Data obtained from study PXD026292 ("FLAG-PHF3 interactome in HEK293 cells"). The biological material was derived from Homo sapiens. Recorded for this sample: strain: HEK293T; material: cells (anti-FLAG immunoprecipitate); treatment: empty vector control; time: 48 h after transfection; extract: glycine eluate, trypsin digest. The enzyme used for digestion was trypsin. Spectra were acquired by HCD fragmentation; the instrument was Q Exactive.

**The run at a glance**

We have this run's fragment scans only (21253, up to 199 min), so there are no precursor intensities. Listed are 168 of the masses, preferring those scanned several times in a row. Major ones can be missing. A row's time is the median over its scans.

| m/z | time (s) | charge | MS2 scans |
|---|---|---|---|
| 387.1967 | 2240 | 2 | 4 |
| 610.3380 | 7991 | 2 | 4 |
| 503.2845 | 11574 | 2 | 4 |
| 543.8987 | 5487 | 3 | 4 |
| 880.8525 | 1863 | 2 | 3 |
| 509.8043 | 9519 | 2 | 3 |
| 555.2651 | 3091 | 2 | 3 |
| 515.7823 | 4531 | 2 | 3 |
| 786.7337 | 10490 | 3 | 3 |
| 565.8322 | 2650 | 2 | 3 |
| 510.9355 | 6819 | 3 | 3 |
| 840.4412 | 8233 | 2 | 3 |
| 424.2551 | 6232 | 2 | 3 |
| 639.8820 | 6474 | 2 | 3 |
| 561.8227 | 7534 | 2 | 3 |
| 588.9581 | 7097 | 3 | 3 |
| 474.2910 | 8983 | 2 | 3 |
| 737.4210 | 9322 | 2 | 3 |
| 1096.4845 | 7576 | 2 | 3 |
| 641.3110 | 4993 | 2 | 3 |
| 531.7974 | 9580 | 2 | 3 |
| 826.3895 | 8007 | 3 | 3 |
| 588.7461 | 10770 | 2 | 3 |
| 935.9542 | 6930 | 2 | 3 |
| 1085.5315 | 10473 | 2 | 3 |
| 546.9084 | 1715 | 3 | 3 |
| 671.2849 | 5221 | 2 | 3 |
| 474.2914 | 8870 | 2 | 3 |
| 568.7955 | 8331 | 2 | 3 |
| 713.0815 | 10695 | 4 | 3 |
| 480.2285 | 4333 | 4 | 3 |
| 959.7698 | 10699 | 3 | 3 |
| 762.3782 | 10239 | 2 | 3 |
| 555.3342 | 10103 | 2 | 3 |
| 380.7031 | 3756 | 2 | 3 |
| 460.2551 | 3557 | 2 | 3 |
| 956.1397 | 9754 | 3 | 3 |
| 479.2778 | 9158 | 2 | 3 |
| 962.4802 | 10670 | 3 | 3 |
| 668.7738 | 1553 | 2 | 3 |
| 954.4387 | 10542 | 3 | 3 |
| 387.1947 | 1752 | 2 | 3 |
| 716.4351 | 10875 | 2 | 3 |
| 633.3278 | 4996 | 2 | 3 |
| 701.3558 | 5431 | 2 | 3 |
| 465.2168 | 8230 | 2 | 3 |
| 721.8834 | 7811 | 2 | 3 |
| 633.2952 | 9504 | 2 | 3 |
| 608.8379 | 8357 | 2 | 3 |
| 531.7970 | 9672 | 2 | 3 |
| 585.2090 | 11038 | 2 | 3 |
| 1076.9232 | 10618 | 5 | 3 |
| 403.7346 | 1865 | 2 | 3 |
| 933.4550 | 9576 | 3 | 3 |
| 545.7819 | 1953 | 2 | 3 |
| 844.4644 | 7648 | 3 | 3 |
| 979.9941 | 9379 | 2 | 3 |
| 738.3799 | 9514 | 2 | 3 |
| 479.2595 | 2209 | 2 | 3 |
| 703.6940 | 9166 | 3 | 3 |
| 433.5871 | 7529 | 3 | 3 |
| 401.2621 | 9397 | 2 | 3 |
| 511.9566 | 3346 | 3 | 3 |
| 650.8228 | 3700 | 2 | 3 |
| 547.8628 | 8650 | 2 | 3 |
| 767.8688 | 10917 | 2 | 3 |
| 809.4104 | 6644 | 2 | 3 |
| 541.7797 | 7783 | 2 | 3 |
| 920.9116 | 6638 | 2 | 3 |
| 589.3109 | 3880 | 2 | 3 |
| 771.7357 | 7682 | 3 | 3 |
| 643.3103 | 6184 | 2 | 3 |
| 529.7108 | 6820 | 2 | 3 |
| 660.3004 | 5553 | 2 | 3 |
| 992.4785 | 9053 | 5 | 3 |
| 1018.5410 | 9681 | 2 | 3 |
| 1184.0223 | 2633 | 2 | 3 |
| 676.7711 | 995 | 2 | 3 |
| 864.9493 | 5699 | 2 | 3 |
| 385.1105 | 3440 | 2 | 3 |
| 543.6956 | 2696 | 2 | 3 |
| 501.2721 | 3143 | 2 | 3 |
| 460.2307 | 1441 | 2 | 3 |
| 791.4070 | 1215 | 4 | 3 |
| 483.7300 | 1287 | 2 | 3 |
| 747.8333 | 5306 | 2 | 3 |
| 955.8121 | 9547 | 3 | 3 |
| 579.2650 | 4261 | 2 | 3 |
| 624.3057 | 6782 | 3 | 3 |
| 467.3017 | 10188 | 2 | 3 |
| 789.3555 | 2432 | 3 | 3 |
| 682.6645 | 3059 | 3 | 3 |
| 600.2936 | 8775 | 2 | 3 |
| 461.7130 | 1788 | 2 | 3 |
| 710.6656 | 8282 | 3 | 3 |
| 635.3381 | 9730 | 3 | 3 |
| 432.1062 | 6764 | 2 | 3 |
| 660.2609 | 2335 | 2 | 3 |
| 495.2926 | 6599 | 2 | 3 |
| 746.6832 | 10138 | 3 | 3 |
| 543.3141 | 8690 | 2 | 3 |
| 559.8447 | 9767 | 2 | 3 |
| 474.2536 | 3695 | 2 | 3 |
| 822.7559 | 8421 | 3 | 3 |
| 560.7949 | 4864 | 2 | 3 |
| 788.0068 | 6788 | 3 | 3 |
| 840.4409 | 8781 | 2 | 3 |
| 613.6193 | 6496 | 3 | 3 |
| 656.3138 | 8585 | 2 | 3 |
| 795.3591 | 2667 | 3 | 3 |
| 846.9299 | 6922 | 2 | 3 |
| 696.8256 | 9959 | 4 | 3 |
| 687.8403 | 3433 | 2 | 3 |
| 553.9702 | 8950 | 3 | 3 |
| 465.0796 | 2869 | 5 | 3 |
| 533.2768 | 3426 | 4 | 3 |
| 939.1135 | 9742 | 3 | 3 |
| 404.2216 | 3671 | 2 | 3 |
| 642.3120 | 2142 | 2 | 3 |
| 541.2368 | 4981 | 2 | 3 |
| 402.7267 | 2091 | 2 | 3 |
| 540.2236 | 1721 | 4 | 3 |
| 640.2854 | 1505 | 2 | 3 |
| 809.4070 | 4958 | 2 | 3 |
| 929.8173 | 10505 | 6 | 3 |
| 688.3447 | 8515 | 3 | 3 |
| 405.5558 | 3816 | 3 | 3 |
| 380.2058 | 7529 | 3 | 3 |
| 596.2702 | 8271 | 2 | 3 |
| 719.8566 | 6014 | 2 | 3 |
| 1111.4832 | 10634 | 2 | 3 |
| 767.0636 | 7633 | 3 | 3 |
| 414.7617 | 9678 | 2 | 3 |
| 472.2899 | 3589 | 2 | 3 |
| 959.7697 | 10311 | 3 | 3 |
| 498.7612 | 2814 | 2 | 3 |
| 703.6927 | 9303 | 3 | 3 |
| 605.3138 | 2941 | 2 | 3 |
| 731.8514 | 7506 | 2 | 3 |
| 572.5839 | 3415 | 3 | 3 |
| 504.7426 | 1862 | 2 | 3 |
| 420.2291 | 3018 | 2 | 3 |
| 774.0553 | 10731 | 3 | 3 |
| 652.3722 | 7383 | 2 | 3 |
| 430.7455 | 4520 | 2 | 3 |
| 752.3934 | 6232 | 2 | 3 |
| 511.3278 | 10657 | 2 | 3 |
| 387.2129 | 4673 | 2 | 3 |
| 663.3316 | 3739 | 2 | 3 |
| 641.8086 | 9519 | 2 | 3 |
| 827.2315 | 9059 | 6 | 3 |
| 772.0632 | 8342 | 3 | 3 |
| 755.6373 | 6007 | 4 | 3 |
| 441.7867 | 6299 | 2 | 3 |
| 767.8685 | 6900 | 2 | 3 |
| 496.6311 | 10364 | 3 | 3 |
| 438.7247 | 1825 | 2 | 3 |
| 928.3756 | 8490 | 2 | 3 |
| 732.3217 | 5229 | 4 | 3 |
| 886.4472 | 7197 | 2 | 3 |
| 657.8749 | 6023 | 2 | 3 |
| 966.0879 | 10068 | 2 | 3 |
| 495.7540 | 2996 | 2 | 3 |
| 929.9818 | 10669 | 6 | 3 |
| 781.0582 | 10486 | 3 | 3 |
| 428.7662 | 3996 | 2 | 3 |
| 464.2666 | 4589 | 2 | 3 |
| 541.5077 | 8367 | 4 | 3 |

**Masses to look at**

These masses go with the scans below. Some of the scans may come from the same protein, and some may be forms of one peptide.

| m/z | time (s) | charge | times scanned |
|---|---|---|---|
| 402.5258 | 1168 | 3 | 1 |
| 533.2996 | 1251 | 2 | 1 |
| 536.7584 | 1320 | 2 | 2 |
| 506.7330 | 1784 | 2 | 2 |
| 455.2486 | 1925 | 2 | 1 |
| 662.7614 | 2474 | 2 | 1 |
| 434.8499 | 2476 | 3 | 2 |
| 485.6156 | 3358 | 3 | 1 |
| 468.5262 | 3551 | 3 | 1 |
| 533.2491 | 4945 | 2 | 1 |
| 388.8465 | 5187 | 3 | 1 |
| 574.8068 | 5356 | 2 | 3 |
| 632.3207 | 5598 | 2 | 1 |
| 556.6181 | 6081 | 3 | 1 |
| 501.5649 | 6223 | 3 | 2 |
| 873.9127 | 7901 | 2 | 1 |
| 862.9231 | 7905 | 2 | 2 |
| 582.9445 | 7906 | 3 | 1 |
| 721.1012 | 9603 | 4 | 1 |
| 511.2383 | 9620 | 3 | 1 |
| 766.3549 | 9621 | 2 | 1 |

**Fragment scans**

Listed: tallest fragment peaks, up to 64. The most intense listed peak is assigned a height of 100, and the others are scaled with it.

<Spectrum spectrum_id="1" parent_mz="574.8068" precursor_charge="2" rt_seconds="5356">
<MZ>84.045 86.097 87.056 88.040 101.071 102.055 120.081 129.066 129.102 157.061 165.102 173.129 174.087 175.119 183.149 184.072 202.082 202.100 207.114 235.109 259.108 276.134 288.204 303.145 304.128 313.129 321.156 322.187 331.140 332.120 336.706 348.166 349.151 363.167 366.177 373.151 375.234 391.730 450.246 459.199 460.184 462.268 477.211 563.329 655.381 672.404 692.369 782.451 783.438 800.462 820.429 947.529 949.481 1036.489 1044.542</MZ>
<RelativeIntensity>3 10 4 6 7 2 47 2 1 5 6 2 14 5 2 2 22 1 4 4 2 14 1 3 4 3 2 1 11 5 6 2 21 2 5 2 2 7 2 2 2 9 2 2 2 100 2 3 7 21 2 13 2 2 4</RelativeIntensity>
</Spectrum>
Identified fragments:
672.404  y6
120.081  imm. F
202.082  b2
800.462  y7
349.151  b3
276.134  FQ internal
174.087  a2
947.529  y8
331.140  b3-H2O
86.097  imm. L/I
462.268  y4
783.438  y7-NH3
391.730  y7-H2O(2+)
101.071  imm. Q
336.706  y6(2+)
332.120  b3-NH3
175.119  y1
87.056  a1
235.109  SF internal
207.114  SF-CO internal
84.045  imm. Q-NH3
782.451  y7-H2O
184.072  b2-H2O
321.156  a3
655.381  y6-NH3
375.234  y3
460.184  b4-NH3
477.211  b4
459.199  b4-H2O
363.167  SFQ internal
288.204  y2
Ranking:
1. NSFQPISSLR	confident
Source protein: RNA-binding protein 10 (RBM10, P98175)

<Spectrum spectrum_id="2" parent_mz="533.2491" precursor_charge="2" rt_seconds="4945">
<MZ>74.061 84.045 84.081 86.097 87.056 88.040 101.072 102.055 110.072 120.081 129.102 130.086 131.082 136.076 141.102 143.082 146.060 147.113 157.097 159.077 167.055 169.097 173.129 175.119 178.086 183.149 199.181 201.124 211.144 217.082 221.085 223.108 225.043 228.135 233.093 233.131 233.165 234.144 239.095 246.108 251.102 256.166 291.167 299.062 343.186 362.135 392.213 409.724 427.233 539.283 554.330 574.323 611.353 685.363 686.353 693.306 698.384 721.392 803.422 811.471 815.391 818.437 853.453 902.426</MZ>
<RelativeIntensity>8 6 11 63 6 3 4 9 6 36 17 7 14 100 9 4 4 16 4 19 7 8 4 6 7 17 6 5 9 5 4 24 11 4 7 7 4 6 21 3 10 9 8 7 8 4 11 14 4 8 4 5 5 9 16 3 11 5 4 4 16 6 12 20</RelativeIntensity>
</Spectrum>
Identified fragments:
136.076  imm. Y
120.081  imm. F
223.108  a2
902.426  y8
159.077  TG internal
129.102  y1-H2O
815.391  y7
147.113  y1
686.353  y6
131.082  TG-CO internal
392.213  y4
84.081  imm. K-NH3
251.102  b2
102.055  imm. E
539.283  y5
291.167  y3
74.061  imm. T
233.093  b2-H2O
130.086  y1-NH3
234.144  y2
84.045  imm. E-H2O
217.082  SE internal
362.135  b3-H2O
246.108  TGS internal
Ranking:
1. YSEFFTGSK	confident
Source protein: 45 kDa calcium-binding protein (SDF4, Q9BRK5)
Looks chimeric with: AALLSGPPGVGK/2 at m/z 533.82, with b2 143.082, b3 256.166, y6 554.330, y7 611.353, y8 698.384, y9 811.471

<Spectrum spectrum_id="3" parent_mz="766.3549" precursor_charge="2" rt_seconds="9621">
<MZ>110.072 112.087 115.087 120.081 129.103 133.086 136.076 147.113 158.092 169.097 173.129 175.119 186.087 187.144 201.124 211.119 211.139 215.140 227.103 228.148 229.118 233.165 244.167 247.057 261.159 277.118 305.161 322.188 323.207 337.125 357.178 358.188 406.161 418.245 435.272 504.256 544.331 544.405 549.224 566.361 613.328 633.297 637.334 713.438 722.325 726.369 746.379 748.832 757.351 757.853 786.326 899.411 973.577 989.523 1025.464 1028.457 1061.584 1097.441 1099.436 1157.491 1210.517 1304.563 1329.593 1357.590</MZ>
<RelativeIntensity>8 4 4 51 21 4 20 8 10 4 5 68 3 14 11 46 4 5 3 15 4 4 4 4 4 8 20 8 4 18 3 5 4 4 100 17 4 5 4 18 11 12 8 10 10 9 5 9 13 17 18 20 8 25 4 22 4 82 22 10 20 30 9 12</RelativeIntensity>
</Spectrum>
Identified fragments:
435.272  y3
1097.441  b9
175.119  y1
120.081  imm. F
211.119  b2-NH3
1304.563  y10
1028.457  y8
899.411  y7
1210.517  b10
305.161  y2-NH3
786.326  y6
504.256  b4
757.853  p-H2O(2+) 13C
228.148  b2
757.351  p-H2O(2+)
1357.590  b11
633.297  b5
201.124  DL-CO internal
158.092  y1-NH3
722.325  y11-NH3(2+)
1157.491  y9
1329.593  a11
637.334  y5
322.188  y2
277.118  FE internal
746.379  b6
358.188  b3-NH3
233.165  LF-CO internal
406.161  FEE internal
112.087  imm. R-NH3
418.245  y3-NH3
229.118  DL internal
261.159  LF internal
549.224  b9(2+)
Ranking:
1. ARFEELC[+45.9877]SDLFR	confident
Source protein: Heat shock 70 kDa protein 1A (HSPA1A, P0DMV8) (or a close relative)

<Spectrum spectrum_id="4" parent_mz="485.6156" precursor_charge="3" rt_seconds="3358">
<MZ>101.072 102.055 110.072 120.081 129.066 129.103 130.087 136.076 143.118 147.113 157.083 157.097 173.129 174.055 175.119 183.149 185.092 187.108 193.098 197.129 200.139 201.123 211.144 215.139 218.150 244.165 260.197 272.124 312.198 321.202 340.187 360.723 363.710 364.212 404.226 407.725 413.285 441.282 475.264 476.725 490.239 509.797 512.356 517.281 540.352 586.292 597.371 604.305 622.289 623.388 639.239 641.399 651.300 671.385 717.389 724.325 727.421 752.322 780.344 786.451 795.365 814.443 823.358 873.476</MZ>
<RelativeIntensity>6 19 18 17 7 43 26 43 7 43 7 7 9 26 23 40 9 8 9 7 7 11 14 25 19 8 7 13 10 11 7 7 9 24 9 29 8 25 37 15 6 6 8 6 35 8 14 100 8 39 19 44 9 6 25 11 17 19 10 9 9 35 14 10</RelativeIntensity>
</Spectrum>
Identified fragments:
604.305  y5
641.399  b6
623.388  b6-H2O
475.264  y4
540.352  b5
814.443  y7
407.725  y7(2+)
441.282  b4
717.389  y6
175.119  y1
102.055  imm. E
321.202  b6(2+)
312.198  b6-H2O(2+)
404.226  y3
512.356  a5
586.292  y5-H2O
413.285  a4
360.723  b7-H2O(2+)
340.187  PIE internal
101.072  imm. Q
Ranking:
1. K[+14.0157]QGIVTPIEAQTR	likely
Source protein: RNA-binding protein 10 (RBM10, P98175), if the peptide is right

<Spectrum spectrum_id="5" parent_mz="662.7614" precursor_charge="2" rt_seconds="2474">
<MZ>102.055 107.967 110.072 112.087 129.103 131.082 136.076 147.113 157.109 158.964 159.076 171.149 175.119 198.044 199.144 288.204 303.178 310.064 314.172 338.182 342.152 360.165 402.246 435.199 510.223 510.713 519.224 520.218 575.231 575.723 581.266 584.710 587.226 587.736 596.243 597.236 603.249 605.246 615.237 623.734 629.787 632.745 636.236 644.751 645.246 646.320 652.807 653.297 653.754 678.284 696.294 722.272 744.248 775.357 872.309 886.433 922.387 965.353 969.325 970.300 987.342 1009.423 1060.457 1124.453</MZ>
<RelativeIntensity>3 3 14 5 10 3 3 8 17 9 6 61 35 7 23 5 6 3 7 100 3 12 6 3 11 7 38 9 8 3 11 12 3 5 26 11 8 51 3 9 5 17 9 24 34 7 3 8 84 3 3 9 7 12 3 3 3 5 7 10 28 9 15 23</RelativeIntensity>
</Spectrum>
Identified fragments:
338.182  y2
653.754  p-H2O(2+)
175.119  y1
987.342  b8
157.109  y1-H2O
581.266  y4
969.325  b8-H2O
744.248  b6
112.087  imm. R-NH3
136.076  imm. Y
678.284  y5-H2O
310.064  b3
435.199  y3-H2O
696.294  y5
872.309  b7
Ranking:
1. DGDYRDQDYR and a sodium ion in place of a proton (+21.982 Da), position not fixed by the fragments	probable
Source protein: RNA-binding protein 10 (RBM10, P98175)

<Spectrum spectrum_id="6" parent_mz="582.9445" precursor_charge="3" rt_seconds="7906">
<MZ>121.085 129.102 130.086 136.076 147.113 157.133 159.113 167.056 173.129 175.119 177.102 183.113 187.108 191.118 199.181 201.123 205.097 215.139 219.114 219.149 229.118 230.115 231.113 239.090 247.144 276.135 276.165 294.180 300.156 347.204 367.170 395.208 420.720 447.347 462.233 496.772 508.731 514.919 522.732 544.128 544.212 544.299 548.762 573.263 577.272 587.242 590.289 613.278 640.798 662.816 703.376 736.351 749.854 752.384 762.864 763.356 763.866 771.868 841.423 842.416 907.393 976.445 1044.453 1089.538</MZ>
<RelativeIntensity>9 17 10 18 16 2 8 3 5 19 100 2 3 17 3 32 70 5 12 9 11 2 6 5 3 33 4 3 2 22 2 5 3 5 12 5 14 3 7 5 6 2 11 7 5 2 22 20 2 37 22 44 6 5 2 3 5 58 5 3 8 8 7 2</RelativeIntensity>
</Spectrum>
Identified fragments:
177.102  a2
205.097  b2
771.868  y13(2+)
736.351  y12(2+)
662.816  y11(2+)
276.135  b3
590.289  y5
703.376  y6
347.204  y3
613.278  y10(2+)
175.119  y1
191.118  FA-CO internal
219.114  FA internal
462.233  y4
219.149  FV-CO internal
907.393  b8
573.263  y5-NH3
522.732  b9(2+)
1044.453  b9
577.272  p-NH3(3+)
276.165  y2
247.144  FV internal
763.356  y13-NH3(2+)
514.919  y13(3+)
420.720  y7(2+)
762.864  y13-H2O(2+)
Ranking:
1. GFAFVEFSHLQDATR + a sodium ion in place of a proton (+21.982 Da) (site open)	probable
Source protein: RNA-binding protein 10 (RBM10, P98175)

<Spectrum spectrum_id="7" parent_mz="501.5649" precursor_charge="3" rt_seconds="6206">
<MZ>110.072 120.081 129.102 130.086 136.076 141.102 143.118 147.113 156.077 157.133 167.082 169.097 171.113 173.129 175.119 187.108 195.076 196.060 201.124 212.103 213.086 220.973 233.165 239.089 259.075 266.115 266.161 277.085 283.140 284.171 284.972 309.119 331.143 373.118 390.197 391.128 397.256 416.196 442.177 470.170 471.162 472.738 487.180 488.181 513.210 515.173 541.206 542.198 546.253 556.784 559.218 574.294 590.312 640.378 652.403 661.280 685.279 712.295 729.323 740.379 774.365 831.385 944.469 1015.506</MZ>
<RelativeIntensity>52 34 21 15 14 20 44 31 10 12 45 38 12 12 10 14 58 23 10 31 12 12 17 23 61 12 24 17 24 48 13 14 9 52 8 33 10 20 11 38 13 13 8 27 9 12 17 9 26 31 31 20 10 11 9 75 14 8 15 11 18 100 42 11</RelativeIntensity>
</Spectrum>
Identified fragments:
831.385  y7
661.280  y5
259.075  b2-H2O
373.118  b3-H2O
110.072  imm. H
284.171  y2
143.118  LG-CO internal
944.469  y8
470.170  b4-H2O
169.097  PA internal
391.128  b3
212.103  NP internal
556.784  y10(2+)
559.218  b5
147.113  y1
488.181  b4
546.253  y4
266.161  y2-H2O
283.140  NPA internal
129.102  y1-H2O
416.196  y7(2+)
141.102  PA-CO internal
774.365  y6
277.085  b2
541.206  b5-H2O
130.086  y1-NH3
729.323  b7
472.738  y8(2+)
515.173  DC[+45.9877]LH internal
213.086  b2-CH4SO
171.113  LG internal
1015.506  y9
397.256  y3
331.143  y5(2+)
712.295  b7-NH3
Ranking:
1. EM[+15.9949]NPALGIDC[+45.9877]LHK	confident
Source protein: T-complex protein 1 subunit epsilon (CCT5, P48643)

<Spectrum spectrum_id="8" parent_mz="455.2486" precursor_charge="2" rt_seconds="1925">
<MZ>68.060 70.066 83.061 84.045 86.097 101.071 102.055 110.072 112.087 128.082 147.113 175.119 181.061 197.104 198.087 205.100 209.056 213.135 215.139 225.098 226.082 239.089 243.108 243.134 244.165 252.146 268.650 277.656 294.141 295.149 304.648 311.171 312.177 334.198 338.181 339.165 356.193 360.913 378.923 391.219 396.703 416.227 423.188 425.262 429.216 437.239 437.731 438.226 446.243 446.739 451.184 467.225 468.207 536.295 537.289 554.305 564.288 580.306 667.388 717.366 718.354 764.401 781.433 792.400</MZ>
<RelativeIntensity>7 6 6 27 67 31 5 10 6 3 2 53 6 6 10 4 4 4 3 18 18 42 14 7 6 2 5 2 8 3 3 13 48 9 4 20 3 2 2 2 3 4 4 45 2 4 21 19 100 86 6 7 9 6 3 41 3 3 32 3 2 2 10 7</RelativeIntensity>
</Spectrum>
Identified fragments:
446.243  p-H2O(2+)
446.739  p-NH3(2+)
86.097  imm. L/I
175.119  y1
312.177  y2
425.262  y3
554.305  y4
667.388  y5
101.071  a1
84.045  imm. E-H2O
339.165  b3-NH3
226.082  b2-NH3
225.098  b2-H2O
243.108  b2
110.072  imm. H
781.433  y6
468.207  b4-NH3
334.198  y5(2+)
243.134  LE internal
467.225  b4-H2O
112.087  imm. R-NH3
536.295  y4-H2O
268.650  y4-H2O(2+)
102.055  imm. E
338.181  b3-H2O
717.366  b6-H2O
356.193  b3
295.149  y2-NH3
580.306  b5-H2O
215.139  LE-CO internal
277.656  y4(2+)
718.354  b6-NH3
391.219  y6(2+)
764.401  y6-NH3
Ranking:
1. QNLEIHR	confident
Source protein: RNA-binding protein 10 (RBM10, P98175) (or a close relative)

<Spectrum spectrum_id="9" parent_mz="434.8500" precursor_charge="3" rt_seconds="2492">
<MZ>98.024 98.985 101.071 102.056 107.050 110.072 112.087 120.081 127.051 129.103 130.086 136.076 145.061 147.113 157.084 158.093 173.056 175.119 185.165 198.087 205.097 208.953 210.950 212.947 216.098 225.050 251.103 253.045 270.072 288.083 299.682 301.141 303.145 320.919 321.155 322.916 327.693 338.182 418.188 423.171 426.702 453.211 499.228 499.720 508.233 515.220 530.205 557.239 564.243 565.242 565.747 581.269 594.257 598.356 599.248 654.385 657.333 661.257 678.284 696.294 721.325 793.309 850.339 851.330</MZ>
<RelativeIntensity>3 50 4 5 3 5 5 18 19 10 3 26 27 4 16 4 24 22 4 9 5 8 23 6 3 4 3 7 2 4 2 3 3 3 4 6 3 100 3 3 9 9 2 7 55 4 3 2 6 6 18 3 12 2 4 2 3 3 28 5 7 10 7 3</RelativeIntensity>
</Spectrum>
Compared with scan 5, this peptide measures about 21.98 Da lighter. Recurring here: that scan's y1, y2, y4 and y5. Shifted by that mass: scan 5's b3 to 288.083, b7 to 850.339.
Identified fragments:
338.182  y2
508.233  y7(2+)
678.284  y5-H2O
145.061  a2
136.076  imm. Y
173.056  b2
175.119  y1
565.747  y8(2+)
594.257  y9(2+)
426.702  y6(2+)
453.211  y3
850.339  b7
499.720  y7-NH3(2+)
564.243  y4-NH3
696.294  y5
112.087  imm. R-NH3
101.071  imm. Q
158.093  y1-NH3
515.220  RDQD internal
321.155  y2-NH3
288.083  b3
581.269  y4
418.188  y6-NH3(2+)
270.072  b3-H2O
499.228  y7-H2O(2+)
557.239  y8-NH3(2+)
Ranking:
1. DGDYRDQDYR	confident
Source protein: RNA-binding protein 10 (RBM10, P98175)

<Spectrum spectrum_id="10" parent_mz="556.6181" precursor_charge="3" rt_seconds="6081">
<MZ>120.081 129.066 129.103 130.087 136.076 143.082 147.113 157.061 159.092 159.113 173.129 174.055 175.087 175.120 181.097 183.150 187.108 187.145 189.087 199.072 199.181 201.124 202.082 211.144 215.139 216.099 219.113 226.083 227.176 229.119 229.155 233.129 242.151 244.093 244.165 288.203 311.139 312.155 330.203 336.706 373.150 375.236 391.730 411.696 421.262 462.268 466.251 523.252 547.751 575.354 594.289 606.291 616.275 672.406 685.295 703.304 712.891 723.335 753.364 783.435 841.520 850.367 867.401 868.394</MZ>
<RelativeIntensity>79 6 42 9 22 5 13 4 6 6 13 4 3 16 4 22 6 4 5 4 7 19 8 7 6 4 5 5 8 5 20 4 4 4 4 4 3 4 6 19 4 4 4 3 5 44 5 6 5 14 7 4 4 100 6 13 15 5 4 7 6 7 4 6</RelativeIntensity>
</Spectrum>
Against scan 1, the neutral mass is about 519.23 Da heavier. The peaks in common include that scan's y1, y2, y3, y4, y6 and y6(2+). Shifted by that mass: scan 1's b3 to 868.394 (b7 here).
Identified fragments:
672.406  y6
120.081  imm. F
462.268  y4
183.150  PI-CO internal
336.706  y6(2+)
201.124  IS internal
175.120  y1
712.891  y12(2+)
575.354  y5
173.129  IS-CO internal
703.304  b6-H2O
850.367  b7-H2O
211.144  PI internal
783.435  y7-NH3
868.394  b7
226.083  b2-H2O
391.730  y7-H2O(2+)
616.275  b5-H2O
375.236  y3
288.203  y2
216.099  a2
244.093  b2
373.150  b3-H2O
Ranking:
1. ENFKN[+0.9840]SFQPISSLR	confident
Source protein: RNA-binding protein 10 (RBM10, P98175)

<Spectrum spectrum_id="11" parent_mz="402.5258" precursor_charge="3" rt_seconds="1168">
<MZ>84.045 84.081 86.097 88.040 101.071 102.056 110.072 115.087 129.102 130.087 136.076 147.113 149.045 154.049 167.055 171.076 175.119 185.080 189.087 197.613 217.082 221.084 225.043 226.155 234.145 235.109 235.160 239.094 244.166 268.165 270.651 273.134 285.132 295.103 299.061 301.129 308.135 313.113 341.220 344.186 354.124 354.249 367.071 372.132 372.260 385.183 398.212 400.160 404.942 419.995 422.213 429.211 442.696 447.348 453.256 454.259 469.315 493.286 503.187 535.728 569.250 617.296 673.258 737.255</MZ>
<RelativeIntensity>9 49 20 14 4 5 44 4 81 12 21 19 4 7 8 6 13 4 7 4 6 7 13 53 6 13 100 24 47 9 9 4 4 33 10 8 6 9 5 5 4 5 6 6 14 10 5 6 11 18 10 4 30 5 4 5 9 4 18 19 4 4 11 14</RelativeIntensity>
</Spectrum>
Identified fragments:
235.160  y4(2+)
129.102  y1-H2O
226.155  y2-H2O
84.081  imm. K-NH3
244.166  y2
110.072  imm. H
136.076  imm. Y
147.113  y1
503.187  HYSD internal
737.255  b6
88.040  imm. D
372.260  y3
130.087  y1-NH3
673.258  b6-CH4SO
469.315  y4
372.132  b3
308.135  b3-CH4SO
171.076  b2-CH4SO
354.249  y3-H2O
354.124  b3-H2O
Ranking:
1. SM[+15.9949]HYSDPKPK	probable
2. SMH[+15.9949]YSDPKPK	unlikely
Localization is not certain.
Source protein: RNA-binding protein 10 (RBM10, P98175)

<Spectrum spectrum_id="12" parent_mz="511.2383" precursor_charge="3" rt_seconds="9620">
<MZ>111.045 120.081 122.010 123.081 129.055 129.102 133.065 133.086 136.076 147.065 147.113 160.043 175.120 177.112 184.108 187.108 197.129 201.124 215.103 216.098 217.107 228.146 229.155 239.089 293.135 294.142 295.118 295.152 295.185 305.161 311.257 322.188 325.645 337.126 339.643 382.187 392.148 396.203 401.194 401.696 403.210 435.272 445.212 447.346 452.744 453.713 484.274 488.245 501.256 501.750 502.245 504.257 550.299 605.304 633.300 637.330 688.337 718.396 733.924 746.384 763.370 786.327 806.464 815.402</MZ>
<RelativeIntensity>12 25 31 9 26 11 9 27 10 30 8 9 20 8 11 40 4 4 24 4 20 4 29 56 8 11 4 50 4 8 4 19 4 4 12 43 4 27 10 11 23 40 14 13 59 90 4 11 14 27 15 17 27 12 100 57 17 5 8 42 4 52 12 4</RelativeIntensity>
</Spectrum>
Same neutral mass as scan 3, at another charge and at about the same time. Shared peaks include that scan's b4, b5, b6, y1, y2, y3, y5 and y6.
Identified fragments:
633.300  b5
637.330  y5
786.327  y6
746.384  b6
435.272  y3
550.299  y4
120.081  imm. F
175.120  y1
322.188  y2
504.257  b4
605.304  a5
305.161  y2-NH3
228.146  b2
Ranking:
1. ARFEELC[+45.9877]SDLFR	confident
Source protein: Heat shock 70 kDa protein 1A (HSPA1A, P0DMV8) (or a close relative)

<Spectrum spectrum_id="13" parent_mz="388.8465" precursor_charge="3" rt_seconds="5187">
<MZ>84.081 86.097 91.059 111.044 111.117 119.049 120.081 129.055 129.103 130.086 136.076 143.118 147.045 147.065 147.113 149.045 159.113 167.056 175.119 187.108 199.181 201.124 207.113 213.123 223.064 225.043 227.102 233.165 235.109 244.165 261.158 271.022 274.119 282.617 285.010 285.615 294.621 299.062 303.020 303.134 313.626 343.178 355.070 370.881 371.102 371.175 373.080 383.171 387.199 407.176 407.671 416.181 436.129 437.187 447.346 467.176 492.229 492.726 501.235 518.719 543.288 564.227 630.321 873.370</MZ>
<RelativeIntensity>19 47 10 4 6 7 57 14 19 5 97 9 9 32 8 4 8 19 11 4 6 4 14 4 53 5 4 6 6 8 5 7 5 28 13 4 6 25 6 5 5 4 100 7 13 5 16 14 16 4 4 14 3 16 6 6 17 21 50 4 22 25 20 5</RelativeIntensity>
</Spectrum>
Identified fragments:
136.076  imm. Y
501.235  y9(2+)
86.097  imm. L/I
492.726  y9-NH3(2+)
84.081  imm. K-NH3
129.103  y1-H2O
492.229  y9-H2O(2+)
416.181  y7(2+)
383.171  p-NH3(3+)
244.165  y2
147.113  y1
130.086  y1-NH3
407.671  y7-NH3(2+)
187.108  y3(2+)
407.176  y7-H2O(2+)
Ranking:
1. YGIPEPPEPK and a calcium ion in place of two protons (+37.947 Da), position not fixed by the fragments	probable
Source protein: RNA-binding protein 10 (RBM10, P98175) (or a close relative)

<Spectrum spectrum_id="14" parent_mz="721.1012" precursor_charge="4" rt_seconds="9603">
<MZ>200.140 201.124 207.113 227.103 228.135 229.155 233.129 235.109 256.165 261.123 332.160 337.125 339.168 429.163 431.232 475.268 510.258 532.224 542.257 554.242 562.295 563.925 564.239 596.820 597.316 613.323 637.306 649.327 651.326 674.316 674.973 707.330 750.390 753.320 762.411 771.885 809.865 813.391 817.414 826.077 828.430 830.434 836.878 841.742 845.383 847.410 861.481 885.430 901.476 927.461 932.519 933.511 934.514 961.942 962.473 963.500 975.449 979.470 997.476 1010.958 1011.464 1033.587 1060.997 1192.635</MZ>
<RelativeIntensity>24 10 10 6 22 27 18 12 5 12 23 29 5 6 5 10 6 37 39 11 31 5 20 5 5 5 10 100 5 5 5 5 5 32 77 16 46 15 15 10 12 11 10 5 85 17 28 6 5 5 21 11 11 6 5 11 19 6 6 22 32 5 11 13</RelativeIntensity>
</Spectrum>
Identified fragments: -
Ranking: no confident match

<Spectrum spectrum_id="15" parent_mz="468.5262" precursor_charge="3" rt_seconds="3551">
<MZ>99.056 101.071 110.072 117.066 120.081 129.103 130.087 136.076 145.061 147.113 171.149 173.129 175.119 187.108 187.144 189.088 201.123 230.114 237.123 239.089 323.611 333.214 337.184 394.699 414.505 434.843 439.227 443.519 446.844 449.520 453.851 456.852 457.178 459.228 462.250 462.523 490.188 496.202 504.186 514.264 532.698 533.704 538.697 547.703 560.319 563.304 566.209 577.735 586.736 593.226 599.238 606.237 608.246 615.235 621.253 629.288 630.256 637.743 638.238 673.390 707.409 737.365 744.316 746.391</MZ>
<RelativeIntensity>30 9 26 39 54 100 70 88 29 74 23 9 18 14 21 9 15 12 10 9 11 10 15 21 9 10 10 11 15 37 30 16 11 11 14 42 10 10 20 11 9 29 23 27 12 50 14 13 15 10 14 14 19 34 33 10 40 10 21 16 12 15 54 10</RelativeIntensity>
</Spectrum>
Identified fragments: -
Ranking: no reliable match

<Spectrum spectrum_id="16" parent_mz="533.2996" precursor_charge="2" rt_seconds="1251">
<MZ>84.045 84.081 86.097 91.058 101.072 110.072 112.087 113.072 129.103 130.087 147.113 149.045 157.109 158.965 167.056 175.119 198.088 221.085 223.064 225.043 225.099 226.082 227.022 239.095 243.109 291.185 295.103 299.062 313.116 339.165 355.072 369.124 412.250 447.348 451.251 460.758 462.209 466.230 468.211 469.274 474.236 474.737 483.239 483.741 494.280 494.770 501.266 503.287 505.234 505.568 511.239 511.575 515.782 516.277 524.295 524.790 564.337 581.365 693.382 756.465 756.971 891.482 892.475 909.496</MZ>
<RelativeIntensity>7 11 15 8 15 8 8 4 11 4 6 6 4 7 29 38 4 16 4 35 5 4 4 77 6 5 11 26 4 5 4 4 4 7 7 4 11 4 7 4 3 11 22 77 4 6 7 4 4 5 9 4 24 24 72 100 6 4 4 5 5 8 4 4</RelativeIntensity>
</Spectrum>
Against scan 8, the neutral mass is about 156.10 Da heavier. The peaks in common include that scan's b2 and y1. Moved by the same mass, divided by the ion's charge: scan 8's y3 to 581.365 (y4 here), y5(2+) to 412.250 (y6(2+) here), y6(2+) to 469.274 (y7(2+) here).
Identified fragments:
524.790  p-NH3(2+)
524.295  p-H2O(2+)
175.119  y1
86.097  imm. L/I
101.072  a1
112.087  imm. R-NH3
110.072  imm. H
891.482  b7
84.045  imm. E-H2O
468.211  b4-NH3
451.251  y3-NH3
243.109  b2
564.337  y4-NH3
291.185  y4(2+)
339.165  b3-NH3
225.099  b2-H2O
693.382  y5-NH3
412.250  y6(2+)
226.082  b2-NH3
469.274  y7(2+)
581.365  y4
460.758  y7-NH3(2+)
157.109  y1-H2O
Ranking:
1. QNLEIHRR	probable
Source protein: RNA-binding protein 10 (RBM10, P98175)

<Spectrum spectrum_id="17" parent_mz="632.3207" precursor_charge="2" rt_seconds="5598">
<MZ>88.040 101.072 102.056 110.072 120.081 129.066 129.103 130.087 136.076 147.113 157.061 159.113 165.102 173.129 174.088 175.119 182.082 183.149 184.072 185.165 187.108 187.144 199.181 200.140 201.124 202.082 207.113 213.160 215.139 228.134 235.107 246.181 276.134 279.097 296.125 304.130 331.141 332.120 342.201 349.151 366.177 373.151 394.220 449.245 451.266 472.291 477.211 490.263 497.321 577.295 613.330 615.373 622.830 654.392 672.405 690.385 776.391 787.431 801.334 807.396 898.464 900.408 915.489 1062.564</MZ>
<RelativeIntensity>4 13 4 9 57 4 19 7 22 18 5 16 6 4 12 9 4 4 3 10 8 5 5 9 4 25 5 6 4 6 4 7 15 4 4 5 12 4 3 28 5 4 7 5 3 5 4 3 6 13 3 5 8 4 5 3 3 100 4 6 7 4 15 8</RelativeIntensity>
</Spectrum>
Relative to scan 1, the neutral mass is about 115.03 Da heavier. Recurring here: that scan's b2, b3 and b4. Moved by the same mass, divided by the ion's charge: that scan's y3 to 490.263 (y4 here), y4 to 577.295 (y5 here), y6 to 787.431 (y7 here), y6(2+) to 394.220 (y7(2+) here), y7 to 915.489 (y8 here).
Identified fragments:
787.431  y7
120.081  imm. F
349.151  b3
202.082  b2
915.489  y8
276.134  FQ internal
101.072  imm. Q
577.295  y5
174.088  a2
331.141  b3-H2O
1062.564  y9
394.220  y7(2+)
898.464  y8-NH3
449.245  y8-H2O(2+)
207.113  SF-CO internal
235.107  SF internal
88.040  imm. D
173.129  IS-CO internal
477.211  b4
201.124  IS internal
654.392  PISSLR internal
690.385  y6
184.072  b2-H2O
490.263  y4
Ranking:
1. NSFQPISSLRD	confident
Source protein: RNA-binding protein 10 (RBM10, P98175)

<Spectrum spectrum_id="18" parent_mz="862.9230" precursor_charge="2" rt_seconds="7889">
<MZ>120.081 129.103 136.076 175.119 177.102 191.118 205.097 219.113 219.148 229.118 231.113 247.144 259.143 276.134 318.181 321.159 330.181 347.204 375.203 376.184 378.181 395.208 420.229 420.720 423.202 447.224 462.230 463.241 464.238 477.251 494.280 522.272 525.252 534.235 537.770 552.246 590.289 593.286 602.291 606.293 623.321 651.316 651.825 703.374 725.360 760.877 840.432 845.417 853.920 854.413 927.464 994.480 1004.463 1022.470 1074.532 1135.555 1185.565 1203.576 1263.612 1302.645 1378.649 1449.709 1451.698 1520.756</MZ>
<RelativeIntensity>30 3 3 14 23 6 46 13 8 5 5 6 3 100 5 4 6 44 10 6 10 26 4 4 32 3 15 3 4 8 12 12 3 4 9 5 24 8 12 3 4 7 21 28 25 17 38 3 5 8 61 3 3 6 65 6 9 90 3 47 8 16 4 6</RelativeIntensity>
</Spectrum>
Against scan 6, this peptide measures about 21.98 Da lighter. Shared peaks include that scan's b2, b3, y1, y3, y4, y5, y6 and y7(2+). Shifted by that mass, divided by the ion's charge: that scan's b9 to 1022.470, y10(2+) to 602.291, y11(2+) to 651.825, y12(2+) to 725.360, y13(2+) to 760.877.
Identified fragments:
276.134  b3
1203.576  y10
1074.532  y9
927.464  y8
1302.645  y11
205.097  b2
347.204  y3
840.432  y7
423.202  b4
120.081  imm. F
703.374  y6
395.208  a4
725.360  y12(2+)
590.289  y5
177.102  a2
651.825  y11(2+)
760.877  y13(2+)
1449.709  y12
462.230  y4
175.119  y1
219.113  FA internal
602.291  y10(2+)
494.280  a5
522.272  b5
1185.565  y10-H2O
537.770  y9(2+)
854.413  p-NH3(2+)
1378.649  b12
593.286  y10-H2O(2+)
219.148  FV-CO internal
651.316  b6
191.118  FA-CO internal
247.144  FV internal
376.184  FVE internal
1135.555  b10
1520.756  y13
1022.470  b9
853.920  p-H2O(2+)
318.181  AFV internal
229.118  VE internal
623.321  a6
420.720  y7(2+)
464.238  y8(2+)
1004.463  b9-H2O
259.143  y2-NH3
447.224  AFVE internal
1263.612  b11
994.480  a9
Ranking:
1. GFAFVEFSHLQDATR	confident
Source protein: RNA-binding protein 10 (RBM10, P98175)

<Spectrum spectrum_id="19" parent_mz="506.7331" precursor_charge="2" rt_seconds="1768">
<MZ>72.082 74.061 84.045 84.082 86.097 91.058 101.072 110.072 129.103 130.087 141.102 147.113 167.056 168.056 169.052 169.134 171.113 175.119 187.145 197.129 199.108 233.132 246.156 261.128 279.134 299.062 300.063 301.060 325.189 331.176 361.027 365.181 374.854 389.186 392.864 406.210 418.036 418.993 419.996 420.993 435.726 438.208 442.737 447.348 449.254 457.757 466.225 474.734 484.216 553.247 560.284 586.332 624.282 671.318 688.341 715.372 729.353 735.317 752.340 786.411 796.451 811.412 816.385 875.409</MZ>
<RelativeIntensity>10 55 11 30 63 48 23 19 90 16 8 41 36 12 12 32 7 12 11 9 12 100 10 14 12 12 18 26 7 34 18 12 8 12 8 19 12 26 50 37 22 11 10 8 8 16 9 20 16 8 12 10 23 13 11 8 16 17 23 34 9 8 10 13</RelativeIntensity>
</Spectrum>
Identified fragments:
233.132  a2
129.103  y1-H2O
86.097  imm. L/I
147.113  y1
84.082  imm. K-NH3
101.072  imm. Q
752.340  y6
624.282  y5
474.734  p-CH4SO(2+)
735.317  y6-NH3
130.087  y1-NH3
261.128  b2
365.181  y2
389.186  b3
84.045  imm. Q-NH3
197.129  b2-CH4SO
553.247  y4
325.189  b3-CH4SO
Ranking:
1. M[+15.9949]LQAMGW[+31.9898]K	probable
Source protein: RNA-binding protein 10 (RBM10, P98175)

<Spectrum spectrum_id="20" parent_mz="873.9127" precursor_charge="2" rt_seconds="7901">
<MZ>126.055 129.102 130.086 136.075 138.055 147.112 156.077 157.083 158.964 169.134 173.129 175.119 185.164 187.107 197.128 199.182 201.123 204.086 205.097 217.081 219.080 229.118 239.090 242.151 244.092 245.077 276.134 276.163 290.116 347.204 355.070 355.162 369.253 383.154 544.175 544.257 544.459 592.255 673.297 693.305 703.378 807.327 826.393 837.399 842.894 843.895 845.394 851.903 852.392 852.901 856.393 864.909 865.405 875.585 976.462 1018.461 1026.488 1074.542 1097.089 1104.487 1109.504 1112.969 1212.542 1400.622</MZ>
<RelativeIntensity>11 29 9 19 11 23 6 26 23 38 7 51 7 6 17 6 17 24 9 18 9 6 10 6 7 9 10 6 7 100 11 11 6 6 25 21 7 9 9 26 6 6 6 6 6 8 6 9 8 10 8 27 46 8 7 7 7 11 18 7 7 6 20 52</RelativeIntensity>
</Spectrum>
Same neutral mass as scan 6, at another charge and at about the same time. Recurring here: that scan's b2, b3, y1, y2, y3 and y6.
Identified fragments:
347.204  y3
1400.622  b12
175.119  y1
865.405  p-NH3(2+)
864.909  p-H2O(2+)
1074.542  y9
276.134  b3
205.097  b2
673.297  b6
845.394  y14(2+)
703.378  y6
276.163  y2
Ranking:
1. GFAFVEFSHLQDATR with a sodium ion in place of a proton (+21.982 Da); the site is not settled	probable
Source protein: RNA-binding protein 10 (RBM10, P98175)

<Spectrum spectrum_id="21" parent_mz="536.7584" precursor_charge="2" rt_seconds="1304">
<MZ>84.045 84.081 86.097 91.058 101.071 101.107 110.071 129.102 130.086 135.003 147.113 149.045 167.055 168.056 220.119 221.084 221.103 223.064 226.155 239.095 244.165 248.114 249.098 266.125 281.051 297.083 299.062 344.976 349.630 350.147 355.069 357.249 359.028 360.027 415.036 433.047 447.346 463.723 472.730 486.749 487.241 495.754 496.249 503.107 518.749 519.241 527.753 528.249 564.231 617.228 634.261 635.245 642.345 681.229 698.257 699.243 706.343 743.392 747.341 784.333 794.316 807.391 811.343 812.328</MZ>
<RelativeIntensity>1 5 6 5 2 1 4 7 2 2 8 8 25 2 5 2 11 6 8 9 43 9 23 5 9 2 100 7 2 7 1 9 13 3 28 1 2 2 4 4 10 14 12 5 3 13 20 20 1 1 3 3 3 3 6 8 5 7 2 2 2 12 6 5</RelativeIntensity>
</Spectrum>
Identified fragments:
244.165  y2
249.098  b2-NH3
528.249  p-NH3(2+)
527.753  p-H2O(2+)
807.391  y7
357.249  y3
248.114  b2-H2O
699.243  b6-NH3
226.155  y2-H2O
147.113  y1
350.147  b3-NH3
743.392  y7-CH4SO
129.102  y1-H2O
86.097  imm. L/I
698.257  b6-H2O
811.343  b7-H2O
84.081  imm. K-NH3
812.328  b7-NH3
706.343  y6
266.125  b2
472.730  y8(2+)
110.071  imm. H
642.345  y6-CH4SO
463.723  y8-H2O(2+)
349.630  b6-H2O(2+)
130.086  y1-NH3
101.071  a1
101.107  imm. K
84.045  imm. Q-NH3
Ranking:
1. QHTSM[+15.9949]DLPK	confident
Source protein: RNA-binding protein 10 (RBM10, P98175)

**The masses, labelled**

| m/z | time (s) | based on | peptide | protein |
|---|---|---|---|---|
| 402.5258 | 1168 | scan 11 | SM[+15.9949]HYSDPKPK (site uncertain) | RBM10 |
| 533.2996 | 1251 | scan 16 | QNLEIHRR | RBM10 |
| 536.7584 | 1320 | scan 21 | QHTSM[+15.9949]DLPK | RBM10 |
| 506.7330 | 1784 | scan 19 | M[+15.9949]LQAMGW[+31.9898]K | RBM10 |
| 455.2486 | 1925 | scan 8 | QNLEIHR | RBM10 (or a close relative) |
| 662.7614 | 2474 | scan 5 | DGDYRDQDYR and a sodium ion in place of a proton (+21.982 Da), position not fixed by the fragments | RBM10 |
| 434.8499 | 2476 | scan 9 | DGDYRDQDYR | RBM10 |
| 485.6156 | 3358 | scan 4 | K[+14.0157]QGIVTPIEAQTR (uncertain) | RBM10, if the peptide is right |
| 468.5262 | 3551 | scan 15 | no label | - |
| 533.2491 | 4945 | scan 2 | YSEFFTGSK | SDF4 |
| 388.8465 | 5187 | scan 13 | YGIPEPPEPK with a calcium ion in place of two protons (+37.947 Da) (unlocalised) | RBM10 (or a close relative) |
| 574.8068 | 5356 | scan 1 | NSFQPISSLR | RBM10 |
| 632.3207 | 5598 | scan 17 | NSFQPISSLRD | RBM10 |
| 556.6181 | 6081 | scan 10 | ENFKN[+0.9840]SFQPISSLR | RBM10 |
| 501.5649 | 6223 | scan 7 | EM[+15.9949]NPALGIDC[+45.9877]LHK | CCT5 |
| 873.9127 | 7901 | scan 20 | GFAFVEFSHLQDATR with a sodium ion in place of a proton (+21.982 Da) (unlocalised) | RBM10 |
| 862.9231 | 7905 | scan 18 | GFAFVEFSHLQDATR | RBM10 |
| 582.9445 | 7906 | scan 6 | GFAFVEFSHLQDATR with a sodium ion in place of a proton (+21.982 Da) (unlocalised) | RBM10 |
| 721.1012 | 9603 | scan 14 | no label | - |
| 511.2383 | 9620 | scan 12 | ARFEELC[+45.9877]SDLFR | HSPA1A (or a close relative) |
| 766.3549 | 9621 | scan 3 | ARFEELC[+45.9877]SDLFR | HSPA1A (or a close relative) |

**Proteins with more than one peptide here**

- Scans 1, 5, 6, 8, 9, 10, 11, 13, 16, 17, 18, 19, 20 and 21: 11 peptides of RNA-binding protein 10 (RBM10, P98175). These scans cover residues 99-108, 172-186, 203-212, 667-681, 707-715, 786-793, 825-834 and 865-872 of its 930 residues. 2 of the peptides could also come from a close relative. Scan 4 may belong here too.